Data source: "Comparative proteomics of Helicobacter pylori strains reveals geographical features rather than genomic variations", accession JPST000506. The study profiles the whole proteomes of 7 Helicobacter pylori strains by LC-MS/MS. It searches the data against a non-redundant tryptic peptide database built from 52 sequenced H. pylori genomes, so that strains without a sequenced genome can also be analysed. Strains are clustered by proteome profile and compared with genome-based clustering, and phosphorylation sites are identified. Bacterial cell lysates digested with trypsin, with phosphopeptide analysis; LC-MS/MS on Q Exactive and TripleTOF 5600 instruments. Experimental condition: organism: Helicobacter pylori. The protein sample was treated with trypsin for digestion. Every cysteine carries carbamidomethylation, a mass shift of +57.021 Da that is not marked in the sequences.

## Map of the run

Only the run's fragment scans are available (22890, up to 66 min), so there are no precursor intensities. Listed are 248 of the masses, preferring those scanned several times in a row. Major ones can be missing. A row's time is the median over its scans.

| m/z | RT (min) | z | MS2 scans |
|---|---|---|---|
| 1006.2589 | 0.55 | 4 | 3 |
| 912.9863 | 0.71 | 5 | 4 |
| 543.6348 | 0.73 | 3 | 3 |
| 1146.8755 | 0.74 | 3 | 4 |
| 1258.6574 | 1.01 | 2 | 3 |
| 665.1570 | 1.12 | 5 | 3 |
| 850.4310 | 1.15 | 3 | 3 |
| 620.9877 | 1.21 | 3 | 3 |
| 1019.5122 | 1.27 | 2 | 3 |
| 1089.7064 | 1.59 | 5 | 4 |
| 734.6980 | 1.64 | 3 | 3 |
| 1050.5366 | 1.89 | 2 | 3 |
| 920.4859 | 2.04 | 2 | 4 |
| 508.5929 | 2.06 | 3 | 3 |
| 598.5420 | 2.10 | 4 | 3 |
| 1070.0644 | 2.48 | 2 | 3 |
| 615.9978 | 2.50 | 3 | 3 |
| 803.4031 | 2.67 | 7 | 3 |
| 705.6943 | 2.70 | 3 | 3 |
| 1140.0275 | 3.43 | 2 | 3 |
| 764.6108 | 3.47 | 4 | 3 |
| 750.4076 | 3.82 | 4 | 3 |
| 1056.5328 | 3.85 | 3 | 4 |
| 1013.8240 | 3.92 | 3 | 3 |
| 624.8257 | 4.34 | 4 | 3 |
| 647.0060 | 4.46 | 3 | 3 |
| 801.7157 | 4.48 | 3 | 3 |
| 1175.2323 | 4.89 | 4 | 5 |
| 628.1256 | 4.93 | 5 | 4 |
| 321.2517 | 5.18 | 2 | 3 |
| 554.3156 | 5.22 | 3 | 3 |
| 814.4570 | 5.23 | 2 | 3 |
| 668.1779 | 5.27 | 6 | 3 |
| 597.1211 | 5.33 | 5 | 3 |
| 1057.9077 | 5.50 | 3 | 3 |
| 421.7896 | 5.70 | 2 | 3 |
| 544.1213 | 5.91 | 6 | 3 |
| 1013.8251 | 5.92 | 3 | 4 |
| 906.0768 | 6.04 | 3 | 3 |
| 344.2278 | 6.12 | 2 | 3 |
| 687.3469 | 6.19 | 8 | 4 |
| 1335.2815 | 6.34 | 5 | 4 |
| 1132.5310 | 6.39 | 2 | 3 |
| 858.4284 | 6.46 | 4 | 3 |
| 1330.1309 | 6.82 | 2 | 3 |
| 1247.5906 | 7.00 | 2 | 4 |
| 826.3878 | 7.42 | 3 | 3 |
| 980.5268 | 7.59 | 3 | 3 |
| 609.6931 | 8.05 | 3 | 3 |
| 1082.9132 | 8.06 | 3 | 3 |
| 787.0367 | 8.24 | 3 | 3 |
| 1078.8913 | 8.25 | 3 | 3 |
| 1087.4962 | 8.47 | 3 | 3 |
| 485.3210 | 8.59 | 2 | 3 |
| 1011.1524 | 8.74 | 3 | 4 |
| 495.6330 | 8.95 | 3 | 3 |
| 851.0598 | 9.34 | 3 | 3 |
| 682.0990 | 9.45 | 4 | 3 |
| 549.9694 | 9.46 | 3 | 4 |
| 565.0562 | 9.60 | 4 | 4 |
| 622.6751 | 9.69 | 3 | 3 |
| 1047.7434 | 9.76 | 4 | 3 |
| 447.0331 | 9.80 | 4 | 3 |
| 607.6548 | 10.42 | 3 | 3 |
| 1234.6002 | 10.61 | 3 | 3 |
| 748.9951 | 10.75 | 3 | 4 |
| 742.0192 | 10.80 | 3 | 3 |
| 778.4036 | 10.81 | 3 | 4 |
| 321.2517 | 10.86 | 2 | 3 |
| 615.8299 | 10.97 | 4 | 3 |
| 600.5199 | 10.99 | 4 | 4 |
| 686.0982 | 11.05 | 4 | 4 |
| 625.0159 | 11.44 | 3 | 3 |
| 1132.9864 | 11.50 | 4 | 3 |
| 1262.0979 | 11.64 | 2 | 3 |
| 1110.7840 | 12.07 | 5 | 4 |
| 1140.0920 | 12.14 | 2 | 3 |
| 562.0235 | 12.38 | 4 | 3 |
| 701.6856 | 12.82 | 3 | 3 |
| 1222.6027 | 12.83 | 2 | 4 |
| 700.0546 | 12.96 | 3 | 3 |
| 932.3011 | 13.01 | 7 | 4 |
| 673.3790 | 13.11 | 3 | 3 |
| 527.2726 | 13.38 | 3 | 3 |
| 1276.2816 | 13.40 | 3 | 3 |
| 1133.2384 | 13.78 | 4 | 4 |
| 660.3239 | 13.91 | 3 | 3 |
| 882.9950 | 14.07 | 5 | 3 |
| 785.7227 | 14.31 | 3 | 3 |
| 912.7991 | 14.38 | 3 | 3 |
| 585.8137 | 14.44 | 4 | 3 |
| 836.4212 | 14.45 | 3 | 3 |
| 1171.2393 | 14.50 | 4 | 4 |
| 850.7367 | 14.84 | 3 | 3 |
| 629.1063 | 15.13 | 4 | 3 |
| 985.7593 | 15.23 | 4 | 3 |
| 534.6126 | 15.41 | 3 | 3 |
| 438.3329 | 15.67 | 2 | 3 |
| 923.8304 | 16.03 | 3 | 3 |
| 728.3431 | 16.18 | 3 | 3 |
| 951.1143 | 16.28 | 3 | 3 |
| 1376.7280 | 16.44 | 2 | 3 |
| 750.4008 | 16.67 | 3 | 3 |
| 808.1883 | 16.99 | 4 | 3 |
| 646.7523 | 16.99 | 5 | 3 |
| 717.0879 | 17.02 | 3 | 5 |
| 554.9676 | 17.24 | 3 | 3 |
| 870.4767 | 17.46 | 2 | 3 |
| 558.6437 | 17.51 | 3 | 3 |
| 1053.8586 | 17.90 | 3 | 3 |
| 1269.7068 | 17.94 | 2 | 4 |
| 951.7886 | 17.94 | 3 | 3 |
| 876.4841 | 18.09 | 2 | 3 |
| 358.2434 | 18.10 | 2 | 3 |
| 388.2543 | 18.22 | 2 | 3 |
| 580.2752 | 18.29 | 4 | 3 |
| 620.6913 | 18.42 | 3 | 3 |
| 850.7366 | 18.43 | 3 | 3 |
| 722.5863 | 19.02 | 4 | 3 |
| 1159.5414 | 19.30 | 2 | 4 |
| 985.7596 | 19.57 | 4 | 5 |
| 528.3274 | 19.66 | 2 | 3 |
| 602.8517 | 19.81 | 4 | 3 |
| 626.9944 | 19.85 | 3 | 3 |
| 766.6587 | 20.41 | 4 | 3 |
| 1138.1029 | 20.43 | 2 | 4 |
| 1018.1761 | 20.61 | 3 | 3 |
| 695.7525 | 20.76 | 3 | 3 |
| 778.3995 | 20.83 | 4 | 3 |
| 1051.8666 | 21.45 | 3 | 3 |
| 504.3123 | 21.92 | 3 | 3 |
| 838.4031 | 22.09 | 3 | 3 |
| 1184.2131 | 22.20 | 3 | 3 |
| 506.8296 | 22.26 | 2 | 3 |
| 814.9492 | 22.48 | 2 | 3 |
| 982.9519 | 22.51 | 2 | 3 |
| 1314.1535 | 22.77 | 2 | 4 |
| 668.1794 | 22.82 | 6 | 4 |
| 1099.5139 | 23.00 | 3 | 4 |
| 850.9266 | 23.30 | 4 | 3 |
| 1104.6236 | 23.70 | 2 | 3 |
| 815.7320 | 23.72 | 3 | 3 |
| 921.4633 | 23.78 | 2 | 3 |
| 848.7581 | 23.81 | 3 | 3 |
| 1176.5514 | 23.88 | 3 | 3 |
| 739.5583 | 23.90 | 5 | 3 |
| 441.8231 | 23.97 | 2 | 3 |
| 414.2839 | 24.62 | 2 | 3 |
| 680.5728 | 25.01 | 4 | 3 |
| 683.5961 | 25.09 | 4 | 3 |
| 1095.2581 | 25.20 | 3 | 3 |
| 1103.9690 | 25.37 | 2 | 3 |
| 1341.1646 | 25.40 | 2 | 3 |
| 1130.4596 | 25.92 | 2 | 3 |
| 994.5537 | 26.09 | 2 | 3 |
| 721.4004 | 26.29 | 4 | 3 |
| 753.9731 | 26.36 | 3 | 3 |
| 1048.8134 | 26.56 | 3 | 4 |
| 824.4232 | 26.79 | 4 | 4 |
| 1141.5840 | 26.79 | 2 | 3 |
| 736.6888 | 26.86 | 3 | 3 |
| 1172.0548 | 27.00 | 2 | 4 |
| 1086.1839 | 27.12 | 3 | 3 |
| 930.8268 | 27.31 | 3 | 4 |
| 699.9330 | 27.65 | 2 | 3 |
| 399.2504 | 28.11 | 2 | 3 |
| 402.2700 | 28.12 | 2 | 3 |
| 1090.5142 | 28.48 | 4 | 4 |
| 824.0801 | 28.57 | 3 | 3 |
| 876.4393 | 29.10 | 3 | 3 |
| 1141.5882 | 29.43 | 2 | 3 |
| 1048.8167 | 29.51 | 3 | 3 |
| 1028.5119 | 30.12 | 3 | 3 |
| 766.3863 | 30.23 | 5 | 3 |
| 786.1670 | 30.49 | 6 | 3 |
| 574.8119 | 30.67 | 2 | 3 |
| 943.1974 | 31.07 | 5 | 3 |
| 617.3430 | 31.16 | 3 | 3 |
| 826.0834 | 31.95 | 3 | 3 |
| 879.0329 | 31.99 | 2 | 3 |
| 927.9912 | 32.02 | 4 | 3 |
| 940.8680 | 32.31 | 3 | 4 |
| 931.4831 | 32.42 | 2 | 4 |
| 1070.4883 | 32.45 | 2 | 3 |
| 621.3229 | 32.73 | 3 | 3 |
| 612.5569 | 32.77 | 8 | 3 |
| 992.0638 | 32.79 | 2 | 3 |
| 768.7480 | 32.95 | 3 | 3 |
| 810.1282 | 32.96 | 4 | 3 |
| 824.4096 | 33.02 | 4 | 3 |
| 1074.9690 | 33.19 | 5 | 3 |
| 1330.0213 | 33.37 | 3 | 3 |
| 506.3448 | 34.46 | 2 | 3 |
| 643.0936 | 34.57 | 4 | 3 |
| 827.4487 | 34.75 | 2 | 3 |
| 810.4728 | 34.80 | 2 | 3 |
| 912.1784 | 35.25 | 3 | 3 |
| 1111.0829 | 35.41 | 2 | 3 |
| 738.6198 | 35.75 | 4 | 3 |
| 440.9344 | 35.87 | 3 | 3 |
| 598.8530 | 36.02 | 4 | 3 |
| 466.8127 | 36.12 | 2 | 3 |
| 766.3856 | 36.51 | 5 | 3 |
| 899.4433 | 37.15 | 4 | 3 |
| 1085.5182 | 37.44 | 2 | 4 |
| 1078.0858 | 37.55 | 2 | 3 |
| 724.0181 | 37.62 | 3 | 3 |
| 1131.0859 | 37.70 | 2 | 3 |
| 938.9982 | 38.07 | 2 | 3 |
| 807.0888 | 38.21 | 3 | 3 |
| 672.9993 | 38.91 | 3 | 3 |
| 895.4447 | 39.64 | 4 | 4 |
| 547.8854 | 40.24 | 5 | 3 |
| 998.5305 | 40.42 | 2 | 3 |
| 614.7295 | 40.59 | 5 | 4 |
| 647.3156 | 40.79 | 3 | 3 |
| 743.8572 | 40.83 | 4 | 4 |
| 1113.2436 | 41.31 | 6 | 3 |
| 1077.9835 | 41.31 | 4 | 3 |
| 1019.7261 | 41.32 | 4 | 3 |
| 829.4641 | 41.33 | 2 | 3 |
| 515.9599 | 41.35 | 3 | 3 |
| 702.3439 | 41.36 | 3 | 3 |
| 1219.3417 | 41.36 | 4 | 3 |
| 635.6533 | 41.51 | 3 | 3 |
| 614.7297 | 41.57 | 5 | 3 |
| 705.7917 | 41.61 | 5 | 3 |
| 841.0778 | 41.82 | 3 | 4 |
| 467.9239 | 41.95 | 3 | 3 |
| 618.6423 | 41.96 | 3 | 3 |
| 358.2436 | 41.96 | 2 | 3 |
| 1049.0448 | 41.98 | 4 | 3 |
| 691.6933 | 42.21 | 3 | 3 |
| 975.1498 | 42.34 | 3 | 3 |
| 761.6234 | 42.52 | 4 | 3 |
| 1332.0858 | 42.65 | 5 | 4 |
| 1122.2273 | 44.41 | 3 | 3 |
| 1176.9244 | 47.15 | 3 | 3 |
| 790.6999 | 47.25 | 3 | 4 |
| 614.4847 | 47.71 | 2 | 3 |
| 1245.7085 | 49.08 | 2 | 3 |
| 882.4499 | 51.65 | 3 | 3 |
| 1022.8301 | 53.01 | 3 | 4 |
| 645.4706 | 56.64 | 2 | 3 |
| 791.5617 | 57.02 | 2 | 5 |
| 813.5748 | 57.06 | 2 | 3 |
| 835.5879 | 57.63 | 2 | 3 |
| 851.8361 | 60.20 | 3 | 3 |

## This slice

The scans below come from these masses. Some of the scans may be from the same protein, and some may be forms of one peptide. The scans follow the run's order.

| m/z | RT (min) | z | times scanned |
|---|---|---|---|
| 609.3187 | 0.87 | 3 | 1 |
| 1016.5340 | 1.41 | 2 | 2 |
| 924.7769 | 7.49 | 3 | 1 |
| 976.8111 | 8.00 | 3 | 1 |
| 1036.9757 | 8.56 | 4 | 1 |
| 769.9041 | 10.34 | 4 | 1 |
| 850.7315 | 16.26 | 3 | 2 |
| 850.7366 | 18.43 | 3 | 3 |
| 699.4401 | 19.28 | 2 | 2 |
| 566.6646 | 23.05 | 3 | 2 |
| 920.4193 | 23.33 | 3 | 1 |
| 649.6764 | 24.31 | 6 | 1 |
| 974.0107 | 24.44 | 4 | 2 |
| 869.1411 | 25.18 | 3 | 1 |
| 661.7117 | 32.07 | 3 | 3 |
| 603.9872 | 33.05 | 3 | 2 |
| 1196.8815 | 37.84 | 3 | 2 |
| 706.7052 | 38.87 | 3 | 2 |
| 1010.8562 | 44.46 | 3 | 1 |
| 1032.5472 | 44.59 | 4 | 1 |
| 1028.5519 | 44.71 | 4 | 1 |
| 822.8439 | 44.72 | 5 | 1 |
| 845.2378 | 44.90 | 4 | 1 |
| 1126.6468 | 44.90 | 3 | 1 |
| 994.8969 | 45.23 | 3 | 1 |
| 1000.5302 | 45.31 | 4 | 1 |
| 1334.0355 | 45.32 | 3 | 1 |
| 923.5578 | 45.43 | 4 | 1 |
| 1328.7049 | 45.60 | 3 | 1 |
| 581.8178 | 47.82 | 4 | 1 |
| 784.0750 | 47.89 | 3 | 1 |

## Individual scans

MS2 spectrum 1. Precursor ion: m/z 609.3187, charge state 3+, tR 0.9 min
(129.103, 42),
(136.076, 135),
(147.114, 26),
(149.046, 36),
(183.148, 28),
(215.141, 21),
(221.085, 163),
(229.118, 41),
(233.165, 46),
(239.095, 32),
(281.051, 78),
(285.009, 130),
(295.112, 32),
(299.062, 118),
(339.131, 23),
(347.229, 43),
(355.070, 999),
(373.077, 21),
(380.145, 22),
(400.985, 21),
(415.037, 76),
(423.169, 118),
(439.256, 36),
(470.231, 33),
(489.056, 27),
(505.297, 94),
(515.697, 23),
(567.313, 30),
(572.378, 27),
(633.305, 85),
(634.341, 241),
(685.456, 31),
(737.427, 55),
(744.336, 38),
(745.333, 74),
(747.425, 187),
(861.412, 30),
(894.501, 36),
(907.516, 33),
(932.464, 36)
Matched peaks: 147.11 -> y1, 347.23 -> y3, 505.30 -> y5, 634.34 -> y6, 747.43 -> y7, 894.50 -> y8, 295.11 -> b2, 423.17 -> b3, 633.31 -> b5, 861.41 -> b7, 932.46 -> b8, 129.10 -> y1-H2O, 439.26 -> int(PLLD)
Candidates, best first:
1) M(ox)FQPLLDAFIESASIK - confident, 99%
From: a variant or close relative of Alpha-(1,3)-fucosyltransferase (HGK51_05085, A0ABD7CDU9)

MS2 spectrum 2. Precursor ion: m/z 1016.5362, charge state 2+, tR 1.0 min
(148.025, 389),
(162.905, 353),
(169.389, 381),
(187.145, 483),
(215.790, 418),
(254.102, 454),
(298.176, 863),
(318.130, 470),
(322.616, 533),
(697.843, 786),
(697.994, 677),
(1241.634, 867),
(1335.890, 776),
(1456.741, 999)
Matched peaks: 1241.63 -> y10, 1456.74 -> y12, 298.18 -> b3-H2O, 187.15 -> a2
Candidates, best first:
1) ITTIFSQINILDFEYSK - possible, 60%
From: L-glutamate gamma-semialdehyde dehydrogenase (F7218_02085, A0A7K1NZN3), if the peptide is right

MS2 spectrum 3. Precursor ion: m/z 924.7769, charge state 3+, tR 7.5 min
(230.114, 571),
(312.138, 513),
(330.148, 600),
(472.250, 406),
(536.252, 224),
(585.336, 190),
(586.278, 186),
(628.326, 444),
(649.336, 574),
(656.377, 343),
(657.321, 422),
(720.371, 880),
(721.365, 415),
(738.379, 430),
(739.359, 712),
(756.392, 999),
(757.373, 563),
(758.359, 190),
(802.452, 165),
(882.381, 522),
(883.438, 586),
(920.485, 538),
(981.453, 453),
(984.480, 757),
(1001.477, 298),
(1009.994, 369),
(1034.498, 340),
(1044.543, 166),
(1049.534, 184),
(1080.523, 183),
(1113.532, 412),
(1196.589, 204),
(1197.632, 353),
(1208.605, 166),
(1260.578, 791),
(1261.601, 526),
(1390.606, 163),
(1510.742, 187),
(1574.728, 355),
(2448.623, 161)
Matched peaks: 536.25 -> y4, 649.34 -> y5, 720.37 -> y6, 883.44 -> y7, 1113.53 -> y9, 1260.58 -> y10, 1574.73 -> y13, 230.11 -> b2, 586.28 -> b5, 657.32 -> b6, 756.39 -> b7, 984.48 -> b9, 472.25 -> y4-CH4SO, 585.34 -> y5-CH4SO, 656.38 -> y6-CH4SO, 920.49 -> y8-CH4SO, 1049.53 -> y9-CH4SO, 738.38 -> b7-H2O, 739.36 -> b7-NH3, 312.14 -> int(PMT-H2O), 330.15 -> int(PMT)
Candidates, best first:
1) TQLQDAVPMTLGQEFETYALM(ox)VDR - confident, 99%
From: Aspartate ammonia-lyase (aspA, P56149)

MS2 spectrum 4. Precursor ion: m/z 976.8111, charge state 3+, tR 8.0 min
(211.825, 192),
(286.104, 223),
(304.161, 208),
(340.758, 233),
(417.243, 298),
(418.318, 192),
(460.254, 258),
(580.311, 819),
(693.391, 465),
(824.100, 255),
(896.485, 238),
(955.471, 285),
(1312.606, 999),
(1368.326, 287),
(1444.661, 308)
Matched peaks: 304.16 -> y2, 417.24 -> y3, 580.31 -> y4, 693.39 -> y5, 955.47 -> y7, 1312.61 -> y10, 896.49 -> b8-H2O
Candidates, best first:
1) LPSNLLFENATSDTINQDMMLYIER - probable, 90%
From: a variant or close relative of Motility protein B (motB, P56427)

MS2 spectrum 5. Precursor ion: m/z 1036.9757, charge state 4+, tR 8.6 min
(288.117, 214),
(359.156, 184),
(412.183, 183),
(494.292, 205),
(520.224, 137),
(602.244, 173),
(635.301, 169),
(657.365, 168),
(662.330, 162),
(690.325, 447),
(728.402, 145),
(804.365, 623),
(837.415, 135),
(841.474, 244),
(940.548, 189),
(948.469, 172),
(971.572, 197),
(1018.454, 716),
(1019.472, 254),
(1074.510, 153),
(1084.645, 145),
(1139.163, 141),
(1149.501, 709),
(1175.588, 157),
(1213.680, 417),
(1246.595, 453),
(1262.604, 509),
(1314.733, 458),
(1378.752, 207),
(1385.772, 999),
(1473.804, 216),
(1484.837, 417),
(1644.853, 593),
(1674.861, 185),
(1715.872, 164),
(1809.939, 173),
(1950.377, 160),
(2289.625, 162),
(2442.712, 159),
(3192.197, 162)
Matched peaks: 635.30 -> y5, 948.47 -> y8, 1175.59 -> y10, 804.37 -> b6, 1018.45 -> b8, 1149.50 -> b9, 1262.60 -> b10
Candidates, best first:
1) YHDQFIVDMIQGGAGTSTNM(ox)NM(ox)NEVIANLALEYMGHK - possible, 60%
From: a variant or close relative of Aspartate ammonia-lyase (aspA, P56149), if the peptide is right

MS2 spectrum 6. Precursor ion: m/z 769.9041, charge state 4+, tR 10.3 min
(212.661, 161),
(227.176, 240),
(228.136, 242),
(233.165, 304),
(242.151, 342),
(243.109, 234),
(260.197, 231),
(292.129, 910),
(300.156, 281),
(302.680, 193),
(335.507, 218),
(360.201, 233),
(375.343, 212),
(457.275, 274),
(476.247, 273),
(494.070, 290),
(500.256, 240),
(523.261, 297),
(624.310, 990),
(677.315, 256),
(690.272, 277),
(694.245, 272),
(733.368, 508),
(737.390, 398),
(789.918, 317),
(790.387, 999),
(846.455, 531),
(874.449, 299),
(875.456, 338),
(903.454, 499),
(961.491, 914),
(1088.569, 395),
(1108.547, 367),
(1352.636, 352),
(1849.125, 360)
Matched peaks: 360.20 -> y3, 523.26 -> y4, 624.31 -> y5, 737.39 -> y6, 874.45 -> y7, 961.49 -> y8, 1108.55 -> y9, 300.16 -> b3, 790.39 -> b8, 903.45 -> b9, 875.46 -> a9, 242.15 -> int(IAG), 292.13 -> int(GAY), 476.25 -> int(AYQI)
Candidates, best first:
1) ADIAGAYQIINQQLLLNEFSHLTYANR - probable, 90%
From: DUF2156 domain-containing protein (EGM89_03175, A0AB74KM29)

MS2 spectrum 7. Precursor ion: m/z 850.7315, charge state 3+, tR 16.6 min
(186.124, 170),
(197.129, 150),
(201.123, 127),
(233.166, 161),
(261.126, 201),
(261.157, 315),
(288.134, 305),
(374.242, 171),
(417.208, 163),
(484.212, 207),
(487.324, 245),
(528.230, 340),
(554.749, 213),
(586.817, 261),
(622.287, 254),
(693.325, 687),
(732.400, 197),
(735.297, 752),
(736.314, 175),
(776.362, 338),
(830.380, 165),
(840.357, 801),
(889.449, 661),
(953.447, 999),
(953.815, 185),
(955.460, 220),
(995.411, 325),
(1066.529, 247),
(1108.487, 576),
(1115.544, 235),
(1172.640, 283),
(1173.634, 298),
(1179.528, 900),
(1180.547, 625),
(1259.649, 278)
Matched peaks: 622.29 -> y6, 693.33 -> y7, 840.36 -> y8, 953.45 -> y9, 1066.53 -> y10, 735.30 -> b7, 995.41 -> b9, 1108.49 -> b10, 1179.53 -> b11, 776.36 -> y8-CH4SO, 889.45 -> y9-CH4SO, 261.13 -> int(LM(ox))
Candidates, best first:
1) FPDSSSNPYLAFSAILM(ox)AGM(ox)DGVK - probable, 90%
From: a variant or close relative of Glutamine synthetase (glnA, P94845)

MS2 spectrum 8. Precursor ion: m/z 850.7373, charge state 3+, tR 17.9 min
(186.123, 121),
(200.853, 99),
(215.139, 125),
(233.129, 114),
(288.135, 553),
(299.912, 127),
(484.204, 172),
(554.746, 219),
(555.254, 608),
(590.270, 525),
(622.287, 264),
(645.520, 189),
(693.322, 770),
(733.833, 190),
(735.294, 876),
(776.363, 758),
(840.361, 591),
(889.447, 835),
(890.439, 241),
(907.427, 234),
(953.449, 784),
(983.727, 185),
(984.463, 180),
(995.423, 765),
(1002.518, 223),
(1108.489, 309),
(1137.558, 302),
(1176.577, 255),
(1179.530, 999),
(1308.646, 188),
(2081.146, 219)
The same precursor as scan 7. Recurring here: scan 7's b7, b9, b10, b11, y6, y7, y8 and y9.
Matched peaks: 622.29 -> y6, 693.32 -> y7, 840.36 -> y8, 953.45 -> y9, 1137.56 -> y11, 735.29 -> b7, 995.42 -> b9, 1108.49 -> b10, 1179.53 -> b11, 776.36 -> y8-CH4SO, 889.45 -> y9-CH4SO
Candidates, best first:
1) FPDSSSNPYLAFSAILM(ox)AGM(ox)DGVK - probable, 85%
From: a variant or close relative of Glutamine synthetase (glnA, P94845)

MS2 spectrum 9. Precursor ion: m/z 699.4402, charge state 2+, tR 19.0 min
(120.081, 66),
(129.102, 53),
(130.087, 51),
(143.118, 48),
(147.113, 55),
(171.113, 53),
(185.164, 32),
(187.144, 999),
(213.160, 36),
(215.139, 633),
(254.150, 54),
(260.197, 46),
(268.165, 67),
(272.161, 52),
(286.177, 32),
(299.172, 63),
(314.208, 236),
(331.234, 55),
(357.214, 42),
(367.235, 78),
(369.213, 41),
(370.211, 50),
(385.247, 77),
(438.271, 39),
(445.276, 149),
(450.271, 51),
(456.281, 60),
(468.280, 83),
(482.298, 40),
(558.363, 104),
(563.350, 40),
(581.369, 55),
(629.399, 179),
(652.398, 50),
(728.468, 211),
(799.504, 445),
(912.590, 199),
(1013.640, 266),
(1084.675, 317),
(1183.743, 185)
Matched peaks: 147.11 -> y1, 260.20 -> y2, 331.23 -> y3, 445.28 -> y4, 558.36 -> y5, 629.40 -> y6, 728.47 -> y7, 799.50 -> y8, 912.59 -> y9, 1013.64 -> y10, 1084.68 -> y11, 1183.74 -> y12, 215.14 -> b2, 314.21 -> b3, 385.25 -> b4, 129.10 -> y1-H2O, 130.09 -> y1-NH3, 367.24 -> b4-H2O, 468.28 -> b5-H2O, 581.37 -> b6-H2O, 652.40 -> b7-H2O, 187.14 -> a2, 143.12 -> int(VA-CO), 171.11 -> int(VA), 185.16 -> int(LV-CO), 213.16 -> int(LV), 254.15 -> int(VAT-H2O), 268.17 -> int(ATL-H2O), 272.16 -> int(VAT), 286.18 -> int(ATL), 299.17 -> int(ALN), 357.21 -> int(ATLA), 370.21 -> int(ALNA)
Candidates, best first:
1) TLVATLAVALNALK - confident, 99%
From: Protein translocase subunit SecA (secA, O25475)

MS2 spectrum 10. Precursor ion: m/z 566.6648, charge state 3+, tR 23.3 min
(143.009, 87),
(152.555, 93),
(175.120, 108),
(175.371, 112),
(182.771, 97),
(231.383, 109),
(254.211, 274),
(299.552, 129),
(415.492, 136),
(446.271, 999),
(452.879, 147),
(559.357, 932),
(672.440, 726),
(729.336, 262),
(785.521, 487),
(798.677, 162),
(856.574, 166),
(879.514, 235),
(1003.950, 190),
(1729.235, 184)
Matched peaks: 175.12 -> y1, 446.27 -> y4, 559.36 -> y5, 672.44 -> y6, 785.52 -> y7, 856.57 -> y8, 729.34 -> b7
Candidates, best first:
1) LEDLSGNIAILIGTLR - probable, 90%
From: Apolipoprotein acyltransferase (AA973_00890, A0A1A9H7J0)

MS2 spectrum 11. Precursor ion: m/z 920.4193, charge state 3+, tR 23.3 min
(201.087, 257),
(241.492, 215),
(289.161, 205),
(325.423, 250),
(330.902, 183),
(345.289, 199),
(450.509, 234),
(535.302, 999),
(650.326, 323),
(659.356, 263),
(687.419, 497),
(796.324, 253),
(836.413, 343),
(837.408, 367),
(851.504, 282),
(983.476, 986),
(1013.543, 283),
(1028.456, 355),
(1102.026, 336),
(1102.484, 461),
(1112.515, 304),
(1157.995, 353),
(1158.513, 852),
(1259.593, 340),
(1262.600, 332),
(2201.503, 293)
Matched peaks: 289.16 -> y3, 535.30 -> y5, 650.33 -> y6, 836.41 -> y7, 983.48 -> y8, 1112.52 -> y9, 1259.59 -> y10, 1028.46 -> y17++, 201.09 -> b2
Candidates, best first:
1) EAVQQFGIDEHNMFEFWDFVGGR via the M+1 peak - probable, 85%
From: Glucose-6-phosphate isomerase (pgi, O25781)

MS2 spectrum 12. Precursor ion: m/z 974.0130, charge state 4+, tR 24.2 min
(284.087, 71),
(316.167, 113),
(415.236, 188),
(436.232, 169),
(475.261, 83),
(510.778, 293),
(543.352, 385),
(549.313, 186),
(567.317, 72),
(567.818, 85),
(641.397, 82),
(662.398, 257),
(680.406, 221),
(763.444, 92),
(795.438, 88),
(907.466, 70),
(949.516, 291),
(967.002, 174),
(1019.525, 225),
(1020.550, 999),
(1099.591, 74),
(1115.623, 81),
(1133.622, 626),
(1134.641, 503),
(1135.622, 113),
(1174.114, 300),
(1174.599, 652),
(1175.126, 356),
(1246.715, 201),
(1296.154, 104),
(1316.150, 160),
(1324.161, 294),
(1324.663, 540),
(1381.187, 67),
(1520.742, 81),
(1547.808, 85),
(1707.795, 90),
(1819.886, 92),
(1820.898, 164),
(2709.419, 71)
Matched peaks: 543.35 -> y5, 680.41 -> y6, 795.44 -> y7, 1019.53 -> y9, 1520.74 -> y13, 1819.89 -> y16, 967.00 -> y17++, 1174.11 -> y21++, 1324.16 -> y24++, 436.23 -> b5, 549.31 -> b6, 662.40 -> b7, 763.44 -> b8, 949.52 -> b10, 475.26 -> b10++, 1020.55 -> b11, 510.78 -> b11++, 1133.62 -> b12, 567.32 -> b12++, 1246.72 -> b13, 1115.62 -> b12-H2O, 316.17 -> int(PFA), 415.24 -> int(PFAV), 641.40 -> int(PFAVIL), 567.82 -> b12++ iso1, 1324.66 -> y24++ iso1, 1820.90 -> y16 iso1
Candidates, best first:
1) GLGHAILTGEALIGNEPFAVILADDLCISHDHPSVLK - probable, 90%
From: UTP--glucose-1-phosphate uridylyltransferase (galU, A0A0K9MLR4)

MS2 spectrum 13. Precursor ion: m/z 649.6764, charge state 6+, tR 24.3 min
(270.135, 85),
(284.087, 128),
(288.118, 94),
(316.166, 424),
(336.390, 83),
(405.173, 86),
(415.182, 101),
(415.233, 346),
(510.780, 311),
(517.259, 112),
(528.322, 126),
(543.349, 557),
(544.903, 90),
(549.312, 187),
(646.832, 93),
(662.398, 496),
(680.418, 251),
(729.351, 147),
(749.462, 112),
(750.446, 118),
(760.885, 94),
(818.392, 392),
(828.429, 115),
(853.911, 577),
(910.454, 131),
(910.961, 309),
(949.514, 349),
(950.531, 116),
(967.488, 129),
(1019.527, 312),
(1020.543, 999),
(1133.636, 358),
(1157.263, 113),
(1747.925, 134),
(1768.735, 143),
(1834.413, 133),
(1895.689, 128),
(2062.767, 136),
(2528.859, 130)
Same neutral mass as scan 12, at another charge and at about the same time. The peaks in common include that scan's b7, b10, b11, b11++, b12, y5, y6 and y9.
Matched peaks: 543.35 -> y5, 680.42 -> y6, 1019.53 -> y9, 646.83 -> y11++, 760.89 -> y13++, 818.39 -> y14++, 853.91 -> y15++, 910.45 -> y16++, 549.31 -> b6, 662.40 -> b7, 949.51 -> b10, 1020.54 -> b11, 510.78 -> b11++, 1133.64 -> b12, 288.12 -> int(TGE), 316.17 -> int(PFA), 415.18 -> int(LADD), 415.23 -> int(PFAV), 528.32 -> int(PFAVI)
Candidates, best first:
1) GLGHAILTGEALIGNEPFAVILADDLCISHDHPSVLK - probable, 90%
From: UTP--glucose-1-phosphate uridylyltransferase (galU, A0A0K9MLR4)

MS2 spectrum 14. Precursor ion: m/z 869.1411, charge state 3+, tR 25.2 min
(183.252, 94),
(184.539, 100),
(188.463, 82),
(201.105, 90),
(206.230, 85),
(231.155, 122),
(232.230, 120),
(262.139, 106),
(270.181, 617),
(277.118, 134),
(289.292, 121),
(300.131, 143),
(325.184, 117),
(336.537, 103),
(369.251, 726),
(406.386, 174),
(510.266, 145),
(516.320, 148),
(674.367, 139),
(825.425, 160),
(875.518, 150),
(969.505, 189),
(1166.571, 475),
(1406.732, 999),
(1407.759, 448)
Matched peaks: no assignments
Candidates, best first: not identified

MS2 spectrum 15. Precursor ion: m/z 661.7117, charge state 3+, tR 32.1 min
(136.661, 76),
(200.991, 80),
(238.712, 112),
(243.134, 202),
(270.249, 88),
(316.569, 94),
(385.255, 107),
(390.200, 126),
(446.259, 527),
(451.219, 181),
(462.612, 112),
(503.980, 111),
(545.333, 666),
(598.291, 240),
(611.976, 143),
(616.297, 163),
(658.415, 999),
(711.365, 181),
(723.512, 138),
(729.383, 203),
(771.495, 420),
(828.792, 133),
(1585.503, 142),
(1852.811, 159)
Matched peaks: 446.26 -> y4, 545.33 -> y5, 658.42 -> y6, 771.50 -> y7, 616.30 -> b5, 729.38 -> b6, 451.22 -> b4-H2O, 598.29 -> b5-H2O, 711.37 -> b6-H2O, 243.13 -> int(LE), 390.20 -> int(LEF)
Candidates, best first:
1) EPLEFIIGANQIIVGLEK - probable, 90%
From: a variant or close relative of FKBP-type peptidyl-prolyl cis-trans isomerase SlyD (slyD, O25748)

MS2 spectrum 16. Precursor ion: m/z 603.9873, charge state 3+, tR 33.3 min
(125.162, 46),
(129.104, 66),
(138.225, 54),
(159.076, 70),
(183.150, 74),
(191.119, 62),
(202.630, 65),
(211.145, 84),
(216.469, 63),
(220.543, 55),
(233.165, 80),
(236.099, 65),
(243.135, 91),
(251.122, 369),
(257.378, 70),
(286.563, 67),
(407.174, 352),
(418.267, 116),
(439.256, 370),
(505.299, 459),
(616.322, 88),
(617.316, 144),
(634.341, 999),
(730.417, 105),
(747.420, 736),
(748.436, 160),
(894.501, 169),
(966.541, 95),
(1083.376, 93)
Compared with scan 1, this peptide measures about 15.99 Da lighter. Recurring here: that scan's y5, y6, y7 and y8. Shifted by that mass: that scan's b3 to 407.17, b5 to 617.32.
Matched peaks: 418.27 -> y4, 505.30 -> y5, 634.34 -> y6, 747.42 -> y7, 894.50 -> y8, 407.17 -> b3, 617.32 -> b5, 129.10 -> y1-H2O, 616.32 -> y6-H2O, 251.12 -> a2, 159.08 -> int(SA), 183.15 -> int(PL-CO), 211.15 -> int(PL), 243.14 -> int(IE), 439.26 -> int(PLLD)
Candidates, best first:
1) MFQPLLDAFIESASIK - probable, 90%
From: a variant or close relative of Alpha-(1,3)-fucosyltransferase (HGK51_05085, A0ABD7CDU9)

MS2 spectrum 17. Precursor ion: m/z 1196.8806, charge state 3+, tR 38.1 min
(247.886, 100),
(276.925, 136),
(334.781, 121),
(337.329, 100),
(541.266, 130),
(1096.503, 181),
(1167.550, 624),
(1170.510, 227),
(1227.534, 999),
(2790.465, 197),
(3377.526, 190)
Matched peaks: 1170.51 -> y9, 1227.53 -> y10, 1096.50 -> b9, 1167.55 -> b10
Candidates, best first:
1) RVFYTGENEAPNFNLFDYAIGFDELDFNDR - possible, 60%
From: Alpha-(1,3)-fucosyltransferase (HGK51_05085, A0ABD7CDU9), if the peptide is right

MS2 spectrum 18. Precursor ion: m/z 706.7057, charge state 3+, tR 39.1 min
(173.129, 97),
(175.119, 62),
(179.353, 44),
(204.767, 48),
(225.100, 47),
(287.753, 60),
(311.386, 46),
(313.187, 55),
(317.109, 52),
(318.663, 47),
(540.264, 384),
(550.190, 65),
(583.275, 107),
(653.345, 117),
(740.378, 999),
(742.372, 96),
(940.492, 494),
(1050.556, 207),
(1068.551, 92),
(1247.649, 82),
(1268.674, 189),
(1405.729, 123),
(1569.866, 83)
Matched peaks: 175.12 -> y1, 540.26 -> y4, 653.35 -> y5, 740.38 -> y6, 940.49 -> y8, 1068.55 -> y9, 1268.67 -> y11, 1405.73 -> y12, 1050.56 -> b10, 318.66 -> y5-NH3++, 583.28 -> b6-NH3, 1247.65 -> b12-H2O, 225.10 -> int(HS), 317.11 -> int(DSN)
Candidates, best first:
1) GIDSNLIHSLQSISLSMFR - probable, 90%
From: Class II aldolase/adducin N-terminal domain-containing protein (C2842_00600, A0AAN1K363)

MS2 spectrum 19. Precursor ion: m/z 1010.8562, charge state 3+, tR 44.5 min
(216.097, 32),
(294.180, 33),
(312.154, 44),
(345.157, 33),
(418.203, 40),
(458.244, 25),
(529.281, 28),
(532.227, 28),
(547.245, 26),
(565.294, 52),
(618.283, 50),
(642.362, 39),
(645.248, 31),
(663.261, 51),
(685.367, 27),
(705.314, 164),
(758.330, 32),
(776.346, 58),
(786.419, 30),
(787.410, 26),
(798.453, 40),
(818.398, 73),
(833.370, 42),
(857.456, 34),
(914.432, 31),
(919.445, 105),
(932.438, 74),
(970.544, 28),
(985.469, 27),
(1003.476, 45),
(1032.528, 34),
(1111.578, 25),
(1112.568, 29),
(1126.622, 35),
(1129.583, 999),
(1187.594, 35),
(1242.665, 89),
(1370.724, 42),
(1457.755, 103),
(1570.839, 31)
Matched peaks: 418.20 -> y3, 547.25 -> y4, 618.28 -> y5, 705.31 -> y6, 818.40 -> y7, 919.45 -> y8, 1032.53 -> y9, 1129.58 -> y10, 565.29 -> y10++, 1242.67 -> y11, 1370.72 -> y12, 1457.76 -> y13, 1570.84 -> y14, 532.23 -> b5, 663.26 -> b6, 776.35 -> b7, 833.37 -> b8, 932.44 -> b9, 1003.48 -> b10, 1187.59 -> b12, 1111.58 -> y10-H2O, 312.15 -> b3-H2O, 645.25 -> b6-H2O, 758.33 -> b7-H2O, 914.43 -> b9-H2O, 985.47 -> b10-H2O, 216.10 -> int(SQ), 345.16 -> int(LAC), 458.24 -> int(LACL)
Candidates, best first:
1) DTLSDMLGVALACLISQIPLTLSAENER - possible, 50%
2) DTLSDMLGVALACLISQIPLTISAENER - possible, 50%
From: L-glutamate gamma-semialdehyde dehydrogenase (F7218_02085, A0A7K1NZN3)

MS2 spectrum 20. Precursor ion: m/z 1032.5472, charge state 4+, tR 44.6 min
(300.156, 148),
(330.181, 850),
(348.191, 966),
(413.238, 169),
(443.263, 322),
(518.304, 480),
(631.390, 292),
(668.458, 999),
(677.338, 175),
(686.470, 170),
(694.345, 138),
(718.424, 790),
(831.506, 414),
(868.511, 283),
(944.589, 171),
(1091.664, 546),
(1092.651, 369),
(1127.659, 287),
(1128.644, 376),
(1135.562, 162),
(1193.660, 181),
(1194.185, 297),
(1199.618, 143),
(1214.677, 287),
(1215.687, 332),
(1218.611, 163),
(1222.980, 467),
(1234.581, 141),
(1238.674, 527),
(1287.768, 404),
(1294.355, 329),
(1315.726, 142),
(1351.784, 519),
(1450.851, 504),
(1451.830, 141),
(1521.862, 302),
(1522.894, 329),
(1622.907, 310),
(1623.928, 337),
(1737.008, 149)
Matched peaks: 518.30 -> y5, 631.39 -> y6, 718.42 -> y7, 831.51 -> y8, 944.59 -> y9, 1091.66 -> y10, 1238.67 -> y11, 1351.78 -> y12, 1450.85 -> y13, 1521.86 -> y14, 1622.91 -> y15, 868.51 -> y16++, 1193.66 -> y22++, 1222.98 -> y33+++, 1294.36 -> y35+++, 348.19 -> b3, 330.18 -> b3-H2O, 443.26 -> b4-H2O, 300.16 -> int(IAN(deam))
Candidates, best first:
1) VFTIAN(deam)FFSSNHDFITGFFVVLTAVLM(ox)FLISLGASRK - unlikely, 30%
2) VFTIANFFSSN(deam)HDFITGFFVVLTAVLM(ox)FLISLGASRK - unlikely, 30%
3) VFTIANFFSSNHDFITGFFVVLTAVLM(ox)FLISLGASRK via the M+1 peak - unlikely, 5%
From: ATP synthase subunit a (atpB, P56085), if the peptide is right

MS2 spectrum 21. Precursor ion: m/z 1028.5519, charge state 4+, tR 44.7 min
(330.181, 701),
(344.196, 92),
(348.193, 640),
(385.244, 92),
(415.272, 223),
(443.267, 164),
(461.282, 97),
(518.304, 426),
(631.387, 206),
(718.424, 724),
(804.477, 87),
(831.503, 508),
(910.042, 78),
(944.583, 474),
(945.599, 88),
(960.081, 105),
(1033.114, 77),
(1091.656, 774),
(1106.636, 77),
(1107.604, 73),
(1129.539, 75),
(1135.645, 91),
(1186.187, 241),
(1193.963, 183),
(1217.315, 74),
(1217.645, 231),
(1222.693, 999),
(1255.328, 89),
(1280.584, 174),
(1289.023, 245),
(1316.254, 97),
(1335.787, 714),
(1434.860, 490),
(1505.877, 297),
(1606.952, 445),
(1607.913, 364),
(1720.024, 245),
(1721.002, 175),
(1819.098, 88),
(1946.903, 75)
Matched peaks: 518.30 -> y5, 631.39 -> y6, 718.42 -> y7, 831.50 -> y8, 944.58 -> y9, 1091.66 -> y10, 1222.69 -> y11, 1335.79 -> y12, 1434.86 -> y13, 1505.88 -> y14, 1606.95 -> y15, 1720.02 -> y16, 1819.10 -> y17, 910.04 -> y17++, 1033.11 -> y19++, 1106.64 -> y20++, 1217.32 -> y33+++, 348.19 -> b3, 461.28 -> b4, 330.18 -> b3-H2O, 443.27 -> b4-H2O, 385.24 -> int(VLTA), 1217.65 -> y33+++ iso1
Candidates, best first:
1) VFTIANFFSSNHDFITGFFVVLTAVLMFLISLGASRK via the M+1 peak - unlikely, 15%
2) VFTIAN(deam)FFSSNHDFITGFFVVLTAVLMFLISLGASRK - unlikely, 15%
3) VFTIANFFSSN(deam)HDFITGFFVVLTAVLMFLISLGASRK - unlikely, 15%
From: ATP synthase subunit a (atpB, P56085), if the peptide is right

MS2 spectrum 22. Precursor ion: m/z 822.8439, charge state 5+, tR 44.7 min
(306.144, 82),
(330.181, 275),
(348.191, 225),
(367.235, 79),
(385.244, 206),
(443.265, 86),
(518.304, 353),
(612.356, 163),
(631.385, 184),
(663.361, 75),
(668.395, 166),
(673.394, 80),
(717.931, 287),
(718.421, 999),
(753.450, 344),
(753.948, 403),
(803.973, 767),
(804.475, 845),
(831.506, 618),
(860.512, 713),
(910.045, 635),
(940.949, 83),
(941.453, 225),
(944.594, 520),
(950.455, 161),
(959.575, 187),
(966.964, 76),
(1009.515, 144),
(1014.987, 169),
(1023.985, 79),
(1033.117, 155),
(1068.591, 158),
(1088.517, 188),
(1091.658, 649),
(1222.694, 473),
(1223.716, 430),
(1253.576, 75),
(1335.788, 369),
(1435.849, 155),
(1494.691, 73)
Matched peaks: 518.30 -> y5, 631.39 -> y6, 718.42 -> y7, 831.51 -> y8, 944.59 -> y9, 1091.66 -> y10, 1222.69 -> y11, 1335.79 -> y12, 668.40 -> y12++, 717.93 -> y13++, 753.45 -> y14++, 803.97 -> y15++, 860.51 -> y16++, 910.05 -> y17++, 959.58 -> y18++, 1033.12 -> y19++, 348.19 -> b3, 330.18 -> b3-H2O, 443.27 -> b4-H2O, 1009.52 -> b9-H2O, 940.95 -> b17-H2O++, 941.45 -> b17-NH3++, 1014.99 -> b18-NH3++, 1088.52 -> b19-NH3++, 306.14 -> int(TGF), 385.24 -> int(VLTA), 753.95 -> y14++ iso1, 804.48 -> y15++ iso1
Candidates, best first:
1) VFTIANFFSSNHDFITGFFVVLTAVLMFLISLGASRK - probable, 90%
From: ATP synthase subunit a (atpB, P56085)

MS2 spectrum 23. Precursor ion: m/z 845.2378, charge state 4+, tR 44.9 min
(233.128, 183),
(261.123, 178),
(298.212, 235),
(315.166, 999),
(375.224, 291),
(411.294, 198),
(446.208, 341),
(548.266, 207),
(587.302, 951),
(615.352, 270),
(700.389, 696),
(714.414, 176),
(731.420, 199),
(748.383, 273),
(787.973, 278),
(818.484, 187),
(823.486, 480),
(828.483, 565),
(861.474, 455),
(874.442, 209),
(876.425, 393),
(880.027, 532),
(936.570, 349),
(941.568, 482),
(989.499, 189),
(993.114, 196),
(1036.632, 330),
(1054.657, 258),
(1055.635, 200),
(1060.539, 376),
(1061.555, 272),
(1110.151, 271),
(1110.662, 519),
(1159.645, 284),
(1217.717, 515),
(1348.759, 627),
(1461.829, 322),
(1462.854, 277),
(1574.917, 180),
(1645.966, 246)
Matched peaks: 375.22 -> y3, 587.30 -> y5, 700.39 -> y6, 828.48 -> y7, 941.57 -> y8, 1054.66 -> y9, 1217.72 -> y10, 1348.76 -> y11, 1461.83 -> y12, 731.42 -> y12++, 1574.92 -> y13, 787.97 -> y13++, 1645.97 -> y14, 823.49 -> y14++, 880.03 -> y15++, 936.57 -> y16++, 993.11 -> y17++, 1036.63 -> y18++, 1110.15 -> y19++, 315.17 -> b3, 446.21 -> b4, 876.43 -> b8, 989.50 -> b9, 1060.54 -> b10, 233.13 -> int(PY-CO), 261.12 -> int(PY), 298.21 -> int(LLA), 411.29 -> int(LLLA), 615.35 -> int(PYLGLA)
Candidates, best first:
1) SVQMPYLGLAVFSLLLALIMYLLKLPDVEK - possible, 50%
2) SVQMPYLGLAVFSLILALIMYLLKLPDVEK - possible, 50%
From: Putative glucose/galactose transporter (gluP, O25788)

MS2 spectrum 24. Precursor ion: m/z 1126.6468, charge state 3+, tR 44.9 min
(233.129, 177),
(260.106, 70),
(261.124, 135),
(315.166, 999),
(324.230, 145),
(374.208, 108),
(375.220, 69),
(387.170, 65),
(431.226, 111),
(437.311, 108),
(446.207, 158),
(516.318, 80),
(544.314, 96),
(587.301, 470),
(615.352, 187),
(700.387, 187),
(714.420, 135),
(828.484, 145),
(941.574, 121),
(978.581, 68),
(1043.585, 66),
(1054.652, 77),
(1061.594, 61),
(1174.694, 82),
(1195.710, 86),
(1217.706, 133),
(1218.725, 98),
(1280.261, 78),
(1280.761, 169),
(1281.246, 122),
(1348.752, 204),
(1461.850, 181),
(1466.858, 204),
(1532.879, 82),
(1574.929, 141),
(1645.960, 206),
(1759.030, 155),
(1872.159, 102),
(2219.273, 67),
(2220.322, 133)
Matched peaks: 375.22 -> y3, 587.30 -> y5, 700.39 -> y6, 828.48 -> y7, 941.57 -> y8, 1054.65 -> y9, 1217.71 -> y10, 1348.75 -> y11, 1461.85 -> y12, 1574.93 -> y13, 1645.96 -> y14, 1759.03 -> y15, 1872.16 -> y16, 2219.27 -> y19, 1280.26 -> y23++, 1466.86 -> y26++, 315.17 -> b3, 446.21 -> b4, 233.13 -> int(PY-CO), 260.11 -> int(QM), 261.12 -> int(PY), 374.21 -> int(PYL), 431.23 -> int(PYLG), 544.31 -> int(PYLGL), 615.35 -> int(PYLGLA), 1280.76 -> y23++ iso1
Candidates, best first:
1) SVQMPYLGLAVFSLLLALIMYLLKLPDVEK - possible, 50%
2) SVQMPYLGLAVFSLILALIMYLLKLPDVEK - possible, 50%
From: Putative glucose/galactose transporter (gluP, O25788)

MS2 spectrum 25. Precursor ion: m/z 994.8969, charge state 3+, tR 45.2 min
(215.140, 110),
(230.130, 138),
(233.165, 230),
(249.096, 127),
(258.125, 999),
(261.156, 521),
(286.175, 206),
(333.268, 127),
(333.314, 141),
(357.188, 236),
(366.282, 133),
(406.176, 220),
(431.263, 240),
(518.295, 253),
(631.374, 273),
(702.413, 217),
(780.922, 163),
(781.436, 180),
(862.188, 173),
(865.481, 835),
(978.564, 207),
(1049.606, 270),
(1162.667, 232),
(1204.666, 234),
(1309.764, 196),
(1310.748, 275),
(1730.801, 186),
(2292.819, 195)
Matched peaks: 261.16 -> y2, 431.26 -> y4, 518.30 -> y5, 631.37 -> y6, 702.41 -> y7, 865.48 -> y8, 978.56 -> y9, 1049.61 -> y10, 1162.67 -> y11, 1309.76 -> y12, 258.13 -> b2, 357.19 -> b3, 230.13 -> a2
Candidates, best first:
1) WAVPYADFLSLLLALFIALYAISAVNK - probable, 90%
From: Motility protein B (motB, P56427)

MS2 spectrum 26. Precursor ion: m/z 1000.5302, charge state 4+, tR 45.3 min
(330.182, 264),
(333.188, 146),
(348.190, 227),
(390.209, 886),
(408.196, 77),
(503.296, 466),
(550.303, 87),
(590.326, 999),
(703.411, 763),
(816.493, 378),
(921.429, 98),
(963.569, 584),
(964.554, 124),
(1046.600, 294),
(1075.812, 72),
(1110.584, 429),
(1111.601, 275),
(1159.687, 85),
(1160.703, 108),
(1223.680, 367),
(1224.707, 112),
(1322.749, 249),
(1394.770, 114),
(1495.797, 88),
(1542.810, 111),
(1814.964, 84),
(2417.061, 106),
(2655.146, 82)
Matched peaks: 333.19 -> y3, 390.21 -> y4, 503.30 -> y5, 590.33 -> y6, 703.41 -> y7, 816.49 -> y8, 963.57 -> y9, 1110.58 -> y10, 1223.68 -> y11, 1322.75 -> y12, 348.19 -> b3, 1046.60 -> y10-CH4SO, 1159.69 -> y11-CH4SO, 330.18 -> b3-H2O, 408.20 -> int(LM(ox)F)
Candidates, best first:
1) VFTIANFFSSNHDFITGFFVVLTAVLM(ox)FLISLGASR via the M+1 peak - likely, 80%
2) VFTIAN(deam)FFSSNHDFITGFFVVLTAVLM(ox)FLISLGASR - unlikely, 5%
3) VFTIANFFSSN(deam)HDFITGFFVVLTAVLM(ox)FLISLGASR - unlikely, 5%
From: ATP synthase subunit a (atpB, P56085)

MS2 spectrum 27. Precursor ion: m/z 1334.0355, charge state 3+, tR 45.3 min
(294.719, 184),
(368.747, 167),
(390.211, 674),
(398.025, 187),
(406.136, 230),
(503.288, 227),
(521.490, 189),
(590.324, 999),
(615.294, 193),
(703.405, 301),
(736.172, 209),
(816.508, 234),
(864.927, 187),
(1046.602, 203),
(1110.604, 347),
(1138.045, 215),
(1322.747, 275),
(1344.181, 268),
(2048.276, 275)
Matched peaks: 390.21 -> y4, 503.29 -> y5, 590.32 -> y6, 703.41 -> y7, 816.51 -> y8, 1110.60 -> y10, 1322.75 -> y12, 1046.60 -> y10-CH4SO, 1138.05 -> b20-NH3++
Candidates, best first:
1) VFTIANFFSSNHDFITGFFVVLTAVLM(ox)FLISLGASR via the M+2 peak - unlikely, 30%
2) VFTIAN(deam)FFSSNHDFITGFFVVLTAVLM(ox)FLISLGASR via the M+1 peak - unlikely, 15%
3) VFTIANFFSSN(deam)HDFITGFFVVLTAVLM(ox)FLISLGASR via the M+1 peak - unlikely, 15%
From: ATP synthase subunit a (atpB, P56085), if the peptide is right

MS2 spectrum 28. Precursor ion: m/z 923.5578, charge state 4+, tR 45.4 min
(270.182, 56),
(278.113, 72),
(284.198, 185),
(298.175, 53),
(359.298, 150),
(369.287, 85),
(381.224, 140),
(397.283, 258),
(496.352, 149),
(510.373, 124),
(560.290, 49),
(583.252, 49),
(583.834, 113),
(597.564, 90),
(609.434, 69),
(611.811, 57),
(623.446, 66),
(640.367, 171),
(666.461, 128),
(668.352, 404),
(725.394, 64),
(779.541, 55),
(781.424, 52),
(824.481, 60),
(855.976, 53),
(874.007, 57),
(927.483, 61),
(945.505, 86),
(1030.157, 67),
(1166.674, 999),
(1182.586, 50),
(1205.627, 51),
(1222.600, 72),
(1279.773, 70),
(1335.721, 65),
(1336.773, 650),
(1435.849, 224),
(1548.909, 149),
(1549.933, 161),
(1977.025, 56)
Matched peaks: 381.22 -> y3, 1166.67 -> y10, 583.83 -> y10++, 1279.77 -> y11, 1336.77 -> y12, 1435.85 -> y13, 1548.91 -> y14, 824.48 -> b8, 270.18 -> int(LVG), 278.11 -> int(YN), 284.20 -> int(IIG), 298.18 -> int(PIS), 397.28 -> int(IIIG), 560.29 -> int(PFLMA), 640.37 -> int(PISQTI)
Candidates, best first:
1) AIPISQTIFSAYNLIIIGIILVGLPFLMAIIHPK via the M+1 peak - possible, 55%
From: TIGR00366 family protein (F7218_07410, A0A7K1P1S9), if the peptide is right

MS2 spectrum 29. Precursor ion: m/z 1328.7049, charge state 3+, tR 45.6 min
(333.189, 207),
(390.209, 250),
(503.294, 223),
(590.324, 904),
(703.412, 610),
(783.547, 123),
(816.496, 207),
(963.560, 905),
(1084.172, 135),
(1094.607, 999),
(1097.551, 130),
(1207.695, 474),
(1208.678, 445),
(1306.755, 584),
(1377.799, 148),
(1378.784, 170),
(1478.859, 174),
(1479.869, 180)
Matched peaks: 333.19 -> y3, 390.21 -> y4, 503.29 -> y5, 590.32 -> y6, 703.41 -> y7, 816.50 -> y8, 963.56 -> y9, 1094.61 -> y10, 1207.70 -> y11, 1306.76 -> y12, 1377.80 -> y13, 1478.86 -> y14, 1479.87 -> y14 iso1
Candidates, best first:
1) VFTIANFFSSNHDFITGFFVVLTAVLMFLISLGASR via the M+2 peak - possible, 60%
2) VFTIAN(deam)FFSSNHDFITGFFVVLTAVLMFLISLGASR via the M+1 peak - unlikely, 15%
3) VFTIANFFSSN(deam)HDFITGFFVVLTAVLMFLISLGASR via the M+1 peak - unlikely, 15%
From: ATP synthase subunit a (atpB, P56085)

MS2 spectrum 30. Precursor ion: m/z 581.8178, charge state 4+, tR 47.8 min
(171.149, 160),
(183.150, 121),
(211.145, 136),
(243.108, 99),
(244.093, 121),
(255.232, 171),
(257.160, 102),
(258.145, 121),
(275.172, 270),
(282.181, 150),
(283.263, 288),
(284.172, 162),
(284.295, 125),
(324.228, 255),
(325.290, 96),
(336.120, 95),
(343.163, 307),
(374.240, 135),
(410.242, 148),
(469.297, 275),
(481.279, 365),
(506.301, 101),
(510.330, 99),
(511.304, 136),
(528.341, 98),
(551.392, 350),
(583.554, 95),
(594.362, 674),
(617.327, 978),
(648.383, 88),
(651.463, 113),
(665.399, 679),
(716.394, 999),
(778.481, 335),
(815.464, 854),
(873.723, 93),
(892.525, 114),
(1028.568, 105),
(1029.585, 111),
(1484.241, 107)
Matched peaks: no assignments
Candidates, best first: unassigned
Part of the spectrum fits: APLAQIAINAGYDGGVVVNEVQK (4+), giving 275.17 -> y2, 282.18 -> b3, 374.24 -> y3, 481.28 -> b5, 594.36 -> b6, 617.33 -> y5, 665.40 -> b7, 716.39 -> y6, 778.48 -> b8, 815.46 -> y7, 892.53 -> b9, 1028.57 -> y10

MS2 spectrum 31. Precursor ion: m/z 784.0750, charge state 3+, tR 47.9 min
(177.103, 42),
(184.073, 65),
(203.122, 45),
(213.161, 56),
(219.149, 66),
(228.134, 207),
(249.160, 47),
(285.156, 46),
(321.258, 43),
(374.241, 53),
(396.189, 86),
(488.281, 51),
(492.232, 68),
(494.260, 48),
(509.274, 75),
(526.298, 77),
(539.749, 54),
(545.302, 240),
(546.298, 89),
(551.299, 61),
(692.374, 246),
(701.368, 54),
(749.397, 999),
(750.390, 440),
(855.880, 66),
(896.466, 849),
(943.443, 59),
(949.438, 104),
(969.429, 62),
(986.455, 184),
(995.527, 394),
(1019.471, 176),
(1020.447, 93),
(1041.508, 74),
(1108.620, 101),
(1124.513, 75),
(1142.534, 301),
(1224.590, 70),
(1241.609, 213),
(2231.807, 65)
Matched peaks: no assignments
Candidates, best first: none found

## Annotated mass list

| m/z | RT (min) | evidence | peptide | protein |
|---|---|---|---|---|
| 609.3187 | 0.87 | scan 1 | M(ox)FQPLLDAFIESASIK | a variant or close relative of Alpha-(1,3)-fucosyltransferase (A0ABD7CDU9) |
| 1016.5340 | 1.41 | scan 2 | ITTIFSQINILDFEYSK (uncertain) | L-glutamate gamma-semialdehyde dehydrogenase (A0A7K1NZN3), if the peptide is right |
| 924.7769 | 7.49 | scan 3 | TQLQDAVPMTLGQEFETYALM(ox)VDR | aspA |
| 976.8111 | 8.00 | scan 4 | LPSNLLFENATSDTINQDMMLYIER | a variant or close relative of motB |
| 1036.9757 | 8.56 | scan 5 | YHDQFIVDMIQGGAGTSTNM(ox)NM(ox)NEVIANLALEYMGHK (uncertain) | a variant or close relative of aspA, if the peptide is right |
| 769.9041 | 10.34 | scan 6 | ADIAGAYQIINQQLLLNEFSHLTYANR | DUF2156 domain-containing protein (A0AB74KM29) |
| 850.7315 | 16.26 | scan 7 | FPDSSSNPYLAFSAILM(ox)AGM(ox)DGVK | a variant or close relative of glnA |
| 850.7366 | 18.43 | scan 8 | FPDSSSNPYLAFSAILM(ox)AGM(ox)DGVK | a variant or close relative of glnA |
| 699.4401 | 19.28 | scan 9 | TLVATLAVALNALK | secA |
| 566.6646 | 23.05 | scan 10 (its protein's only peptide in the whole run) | LEDLSGNIAILIGTLR | Apolipoprotein acyltransferase (A0A1A9H7J0) (rests on one peptide) |
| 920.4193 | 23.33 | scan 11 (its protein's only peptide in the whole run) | EAVQQFGIDEHNMFEFWDFVGGR via the M+1 peak | pgi (rests on one peptide) |
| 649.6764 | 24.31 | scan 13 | GLGHAILTGEALIGNEPFAVILADDLCISHDHPSVLK | galU |
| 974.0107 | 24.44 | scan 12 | GLGHAILTGEALIGNEPFAVILADDLCISHDHPSVLK | galU |
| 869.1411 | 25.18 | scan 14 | not assigned | - |
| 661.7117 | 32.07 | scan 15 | EPLEFIIGANQIIVGLEK | a variant or close relative of slyD |
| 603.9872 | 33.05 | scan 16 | MFQPLLDAFIESASIK | a variant or close relative of Alpha-(1,3)-fucosyltransferase (A0ABD7CDU9) |
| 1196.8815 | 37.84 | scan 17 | RVFYTGENEAPNFNLFDYAIGFDELDFNDR (uncertain) | Alpha-(1,3)-fucosyltransferase (A0ABD7CDU9), if the peptide is right |
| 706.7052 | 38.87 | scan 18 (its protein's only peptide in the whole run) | GIDSNLIHSLQSISLSMFR | Class II aldolase/adducin N-terminal domain-containing protein (A0AAN1K363) (rests on one peptide) |
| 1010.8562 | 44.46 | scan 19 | DTLSDMLGVALACLISQIPLTLSAENER (I or L uncertain) | L-glutamate gamma-semialdehyde dehydrogenase (A0A7K1NZN3) |
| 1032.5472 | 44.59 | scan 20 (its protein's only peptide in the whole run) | VFTIAN(deam)FFSSNHDFITGFFVVLTAVLM(ox)FLISLGASRK (only a guess) | atpB, if the peptide is right (rests on one peptide) |
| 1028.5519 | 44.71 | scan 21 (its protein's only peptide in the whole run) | VFTIANFFSSNHDFITGFFVVLTAVLMFLISLGASRK via the M+1 peak (only a guess) | atpB, if the peptide is right (rests on one peptide) |
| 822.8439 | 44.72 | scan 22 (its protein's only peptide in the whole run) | VFTIANFFSSNHDFITGFFVVLTAVLMFLISLGASRK | atpB (rests on one peptide) |
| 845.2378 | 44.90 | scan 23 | SVQMPYLGLAVFSLLLALIMYLLKLPDVEK (I or L uncertain) | gluP |
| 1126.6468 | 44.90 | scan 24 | SVQMPYLGLAVFSLLLALIMYLLKLPDVEK (I or L uncertain) | gluP |
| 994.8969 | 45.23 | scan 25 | WAVPYADFLSLLLALFIALYAISAVNK | motB |
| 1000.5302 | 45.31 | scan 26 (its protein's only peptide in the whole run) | VFTIANFFSSNHDFITGFFVVLTAVLM(ox)FLISLGASR via the M+1 peak (uncertain) | atpB (rests on one peptide) |
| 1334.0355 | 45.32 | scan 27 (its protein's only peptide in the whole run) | VFTIANFFSSNHDFITGFFVVLTAVLM(ox)FLISLGASR via the M+2 peak (only a guess) | atpB, if the peptide is right (rests on one peptide) |
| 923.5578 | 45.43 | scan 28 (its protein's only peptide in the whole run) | AIPISQTIFSAYNLIIIGIILVGLPFLMAIIHPK via the M+1 peak (uncertain) | TIGR00366 family protein (A0A7K1P1S9), if the peptide is right (rests on one peptide) |
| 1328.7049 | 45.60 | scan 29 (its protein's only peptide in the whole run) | VFTIANFFSSNHDFITGFFVVLTAVLMFLISLGASR via the M+2 peak (uncertain) | atpB (rests on one peptide) |
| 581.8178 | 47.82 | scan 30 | not assigned | - |
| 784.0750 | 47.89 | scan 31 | not assigned | - |

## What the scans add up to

- Scans 4 and 25: 2 peptides of Motility protein B (motB, P56427) or of its close relatives.
- Scans 22, 26 and 29: 2 peptides of ATP synthase subunit a (atpB, P56085). These scans cover residues 5-41 of its 226 residues. Scans 20, 21 and 27 may belong here too.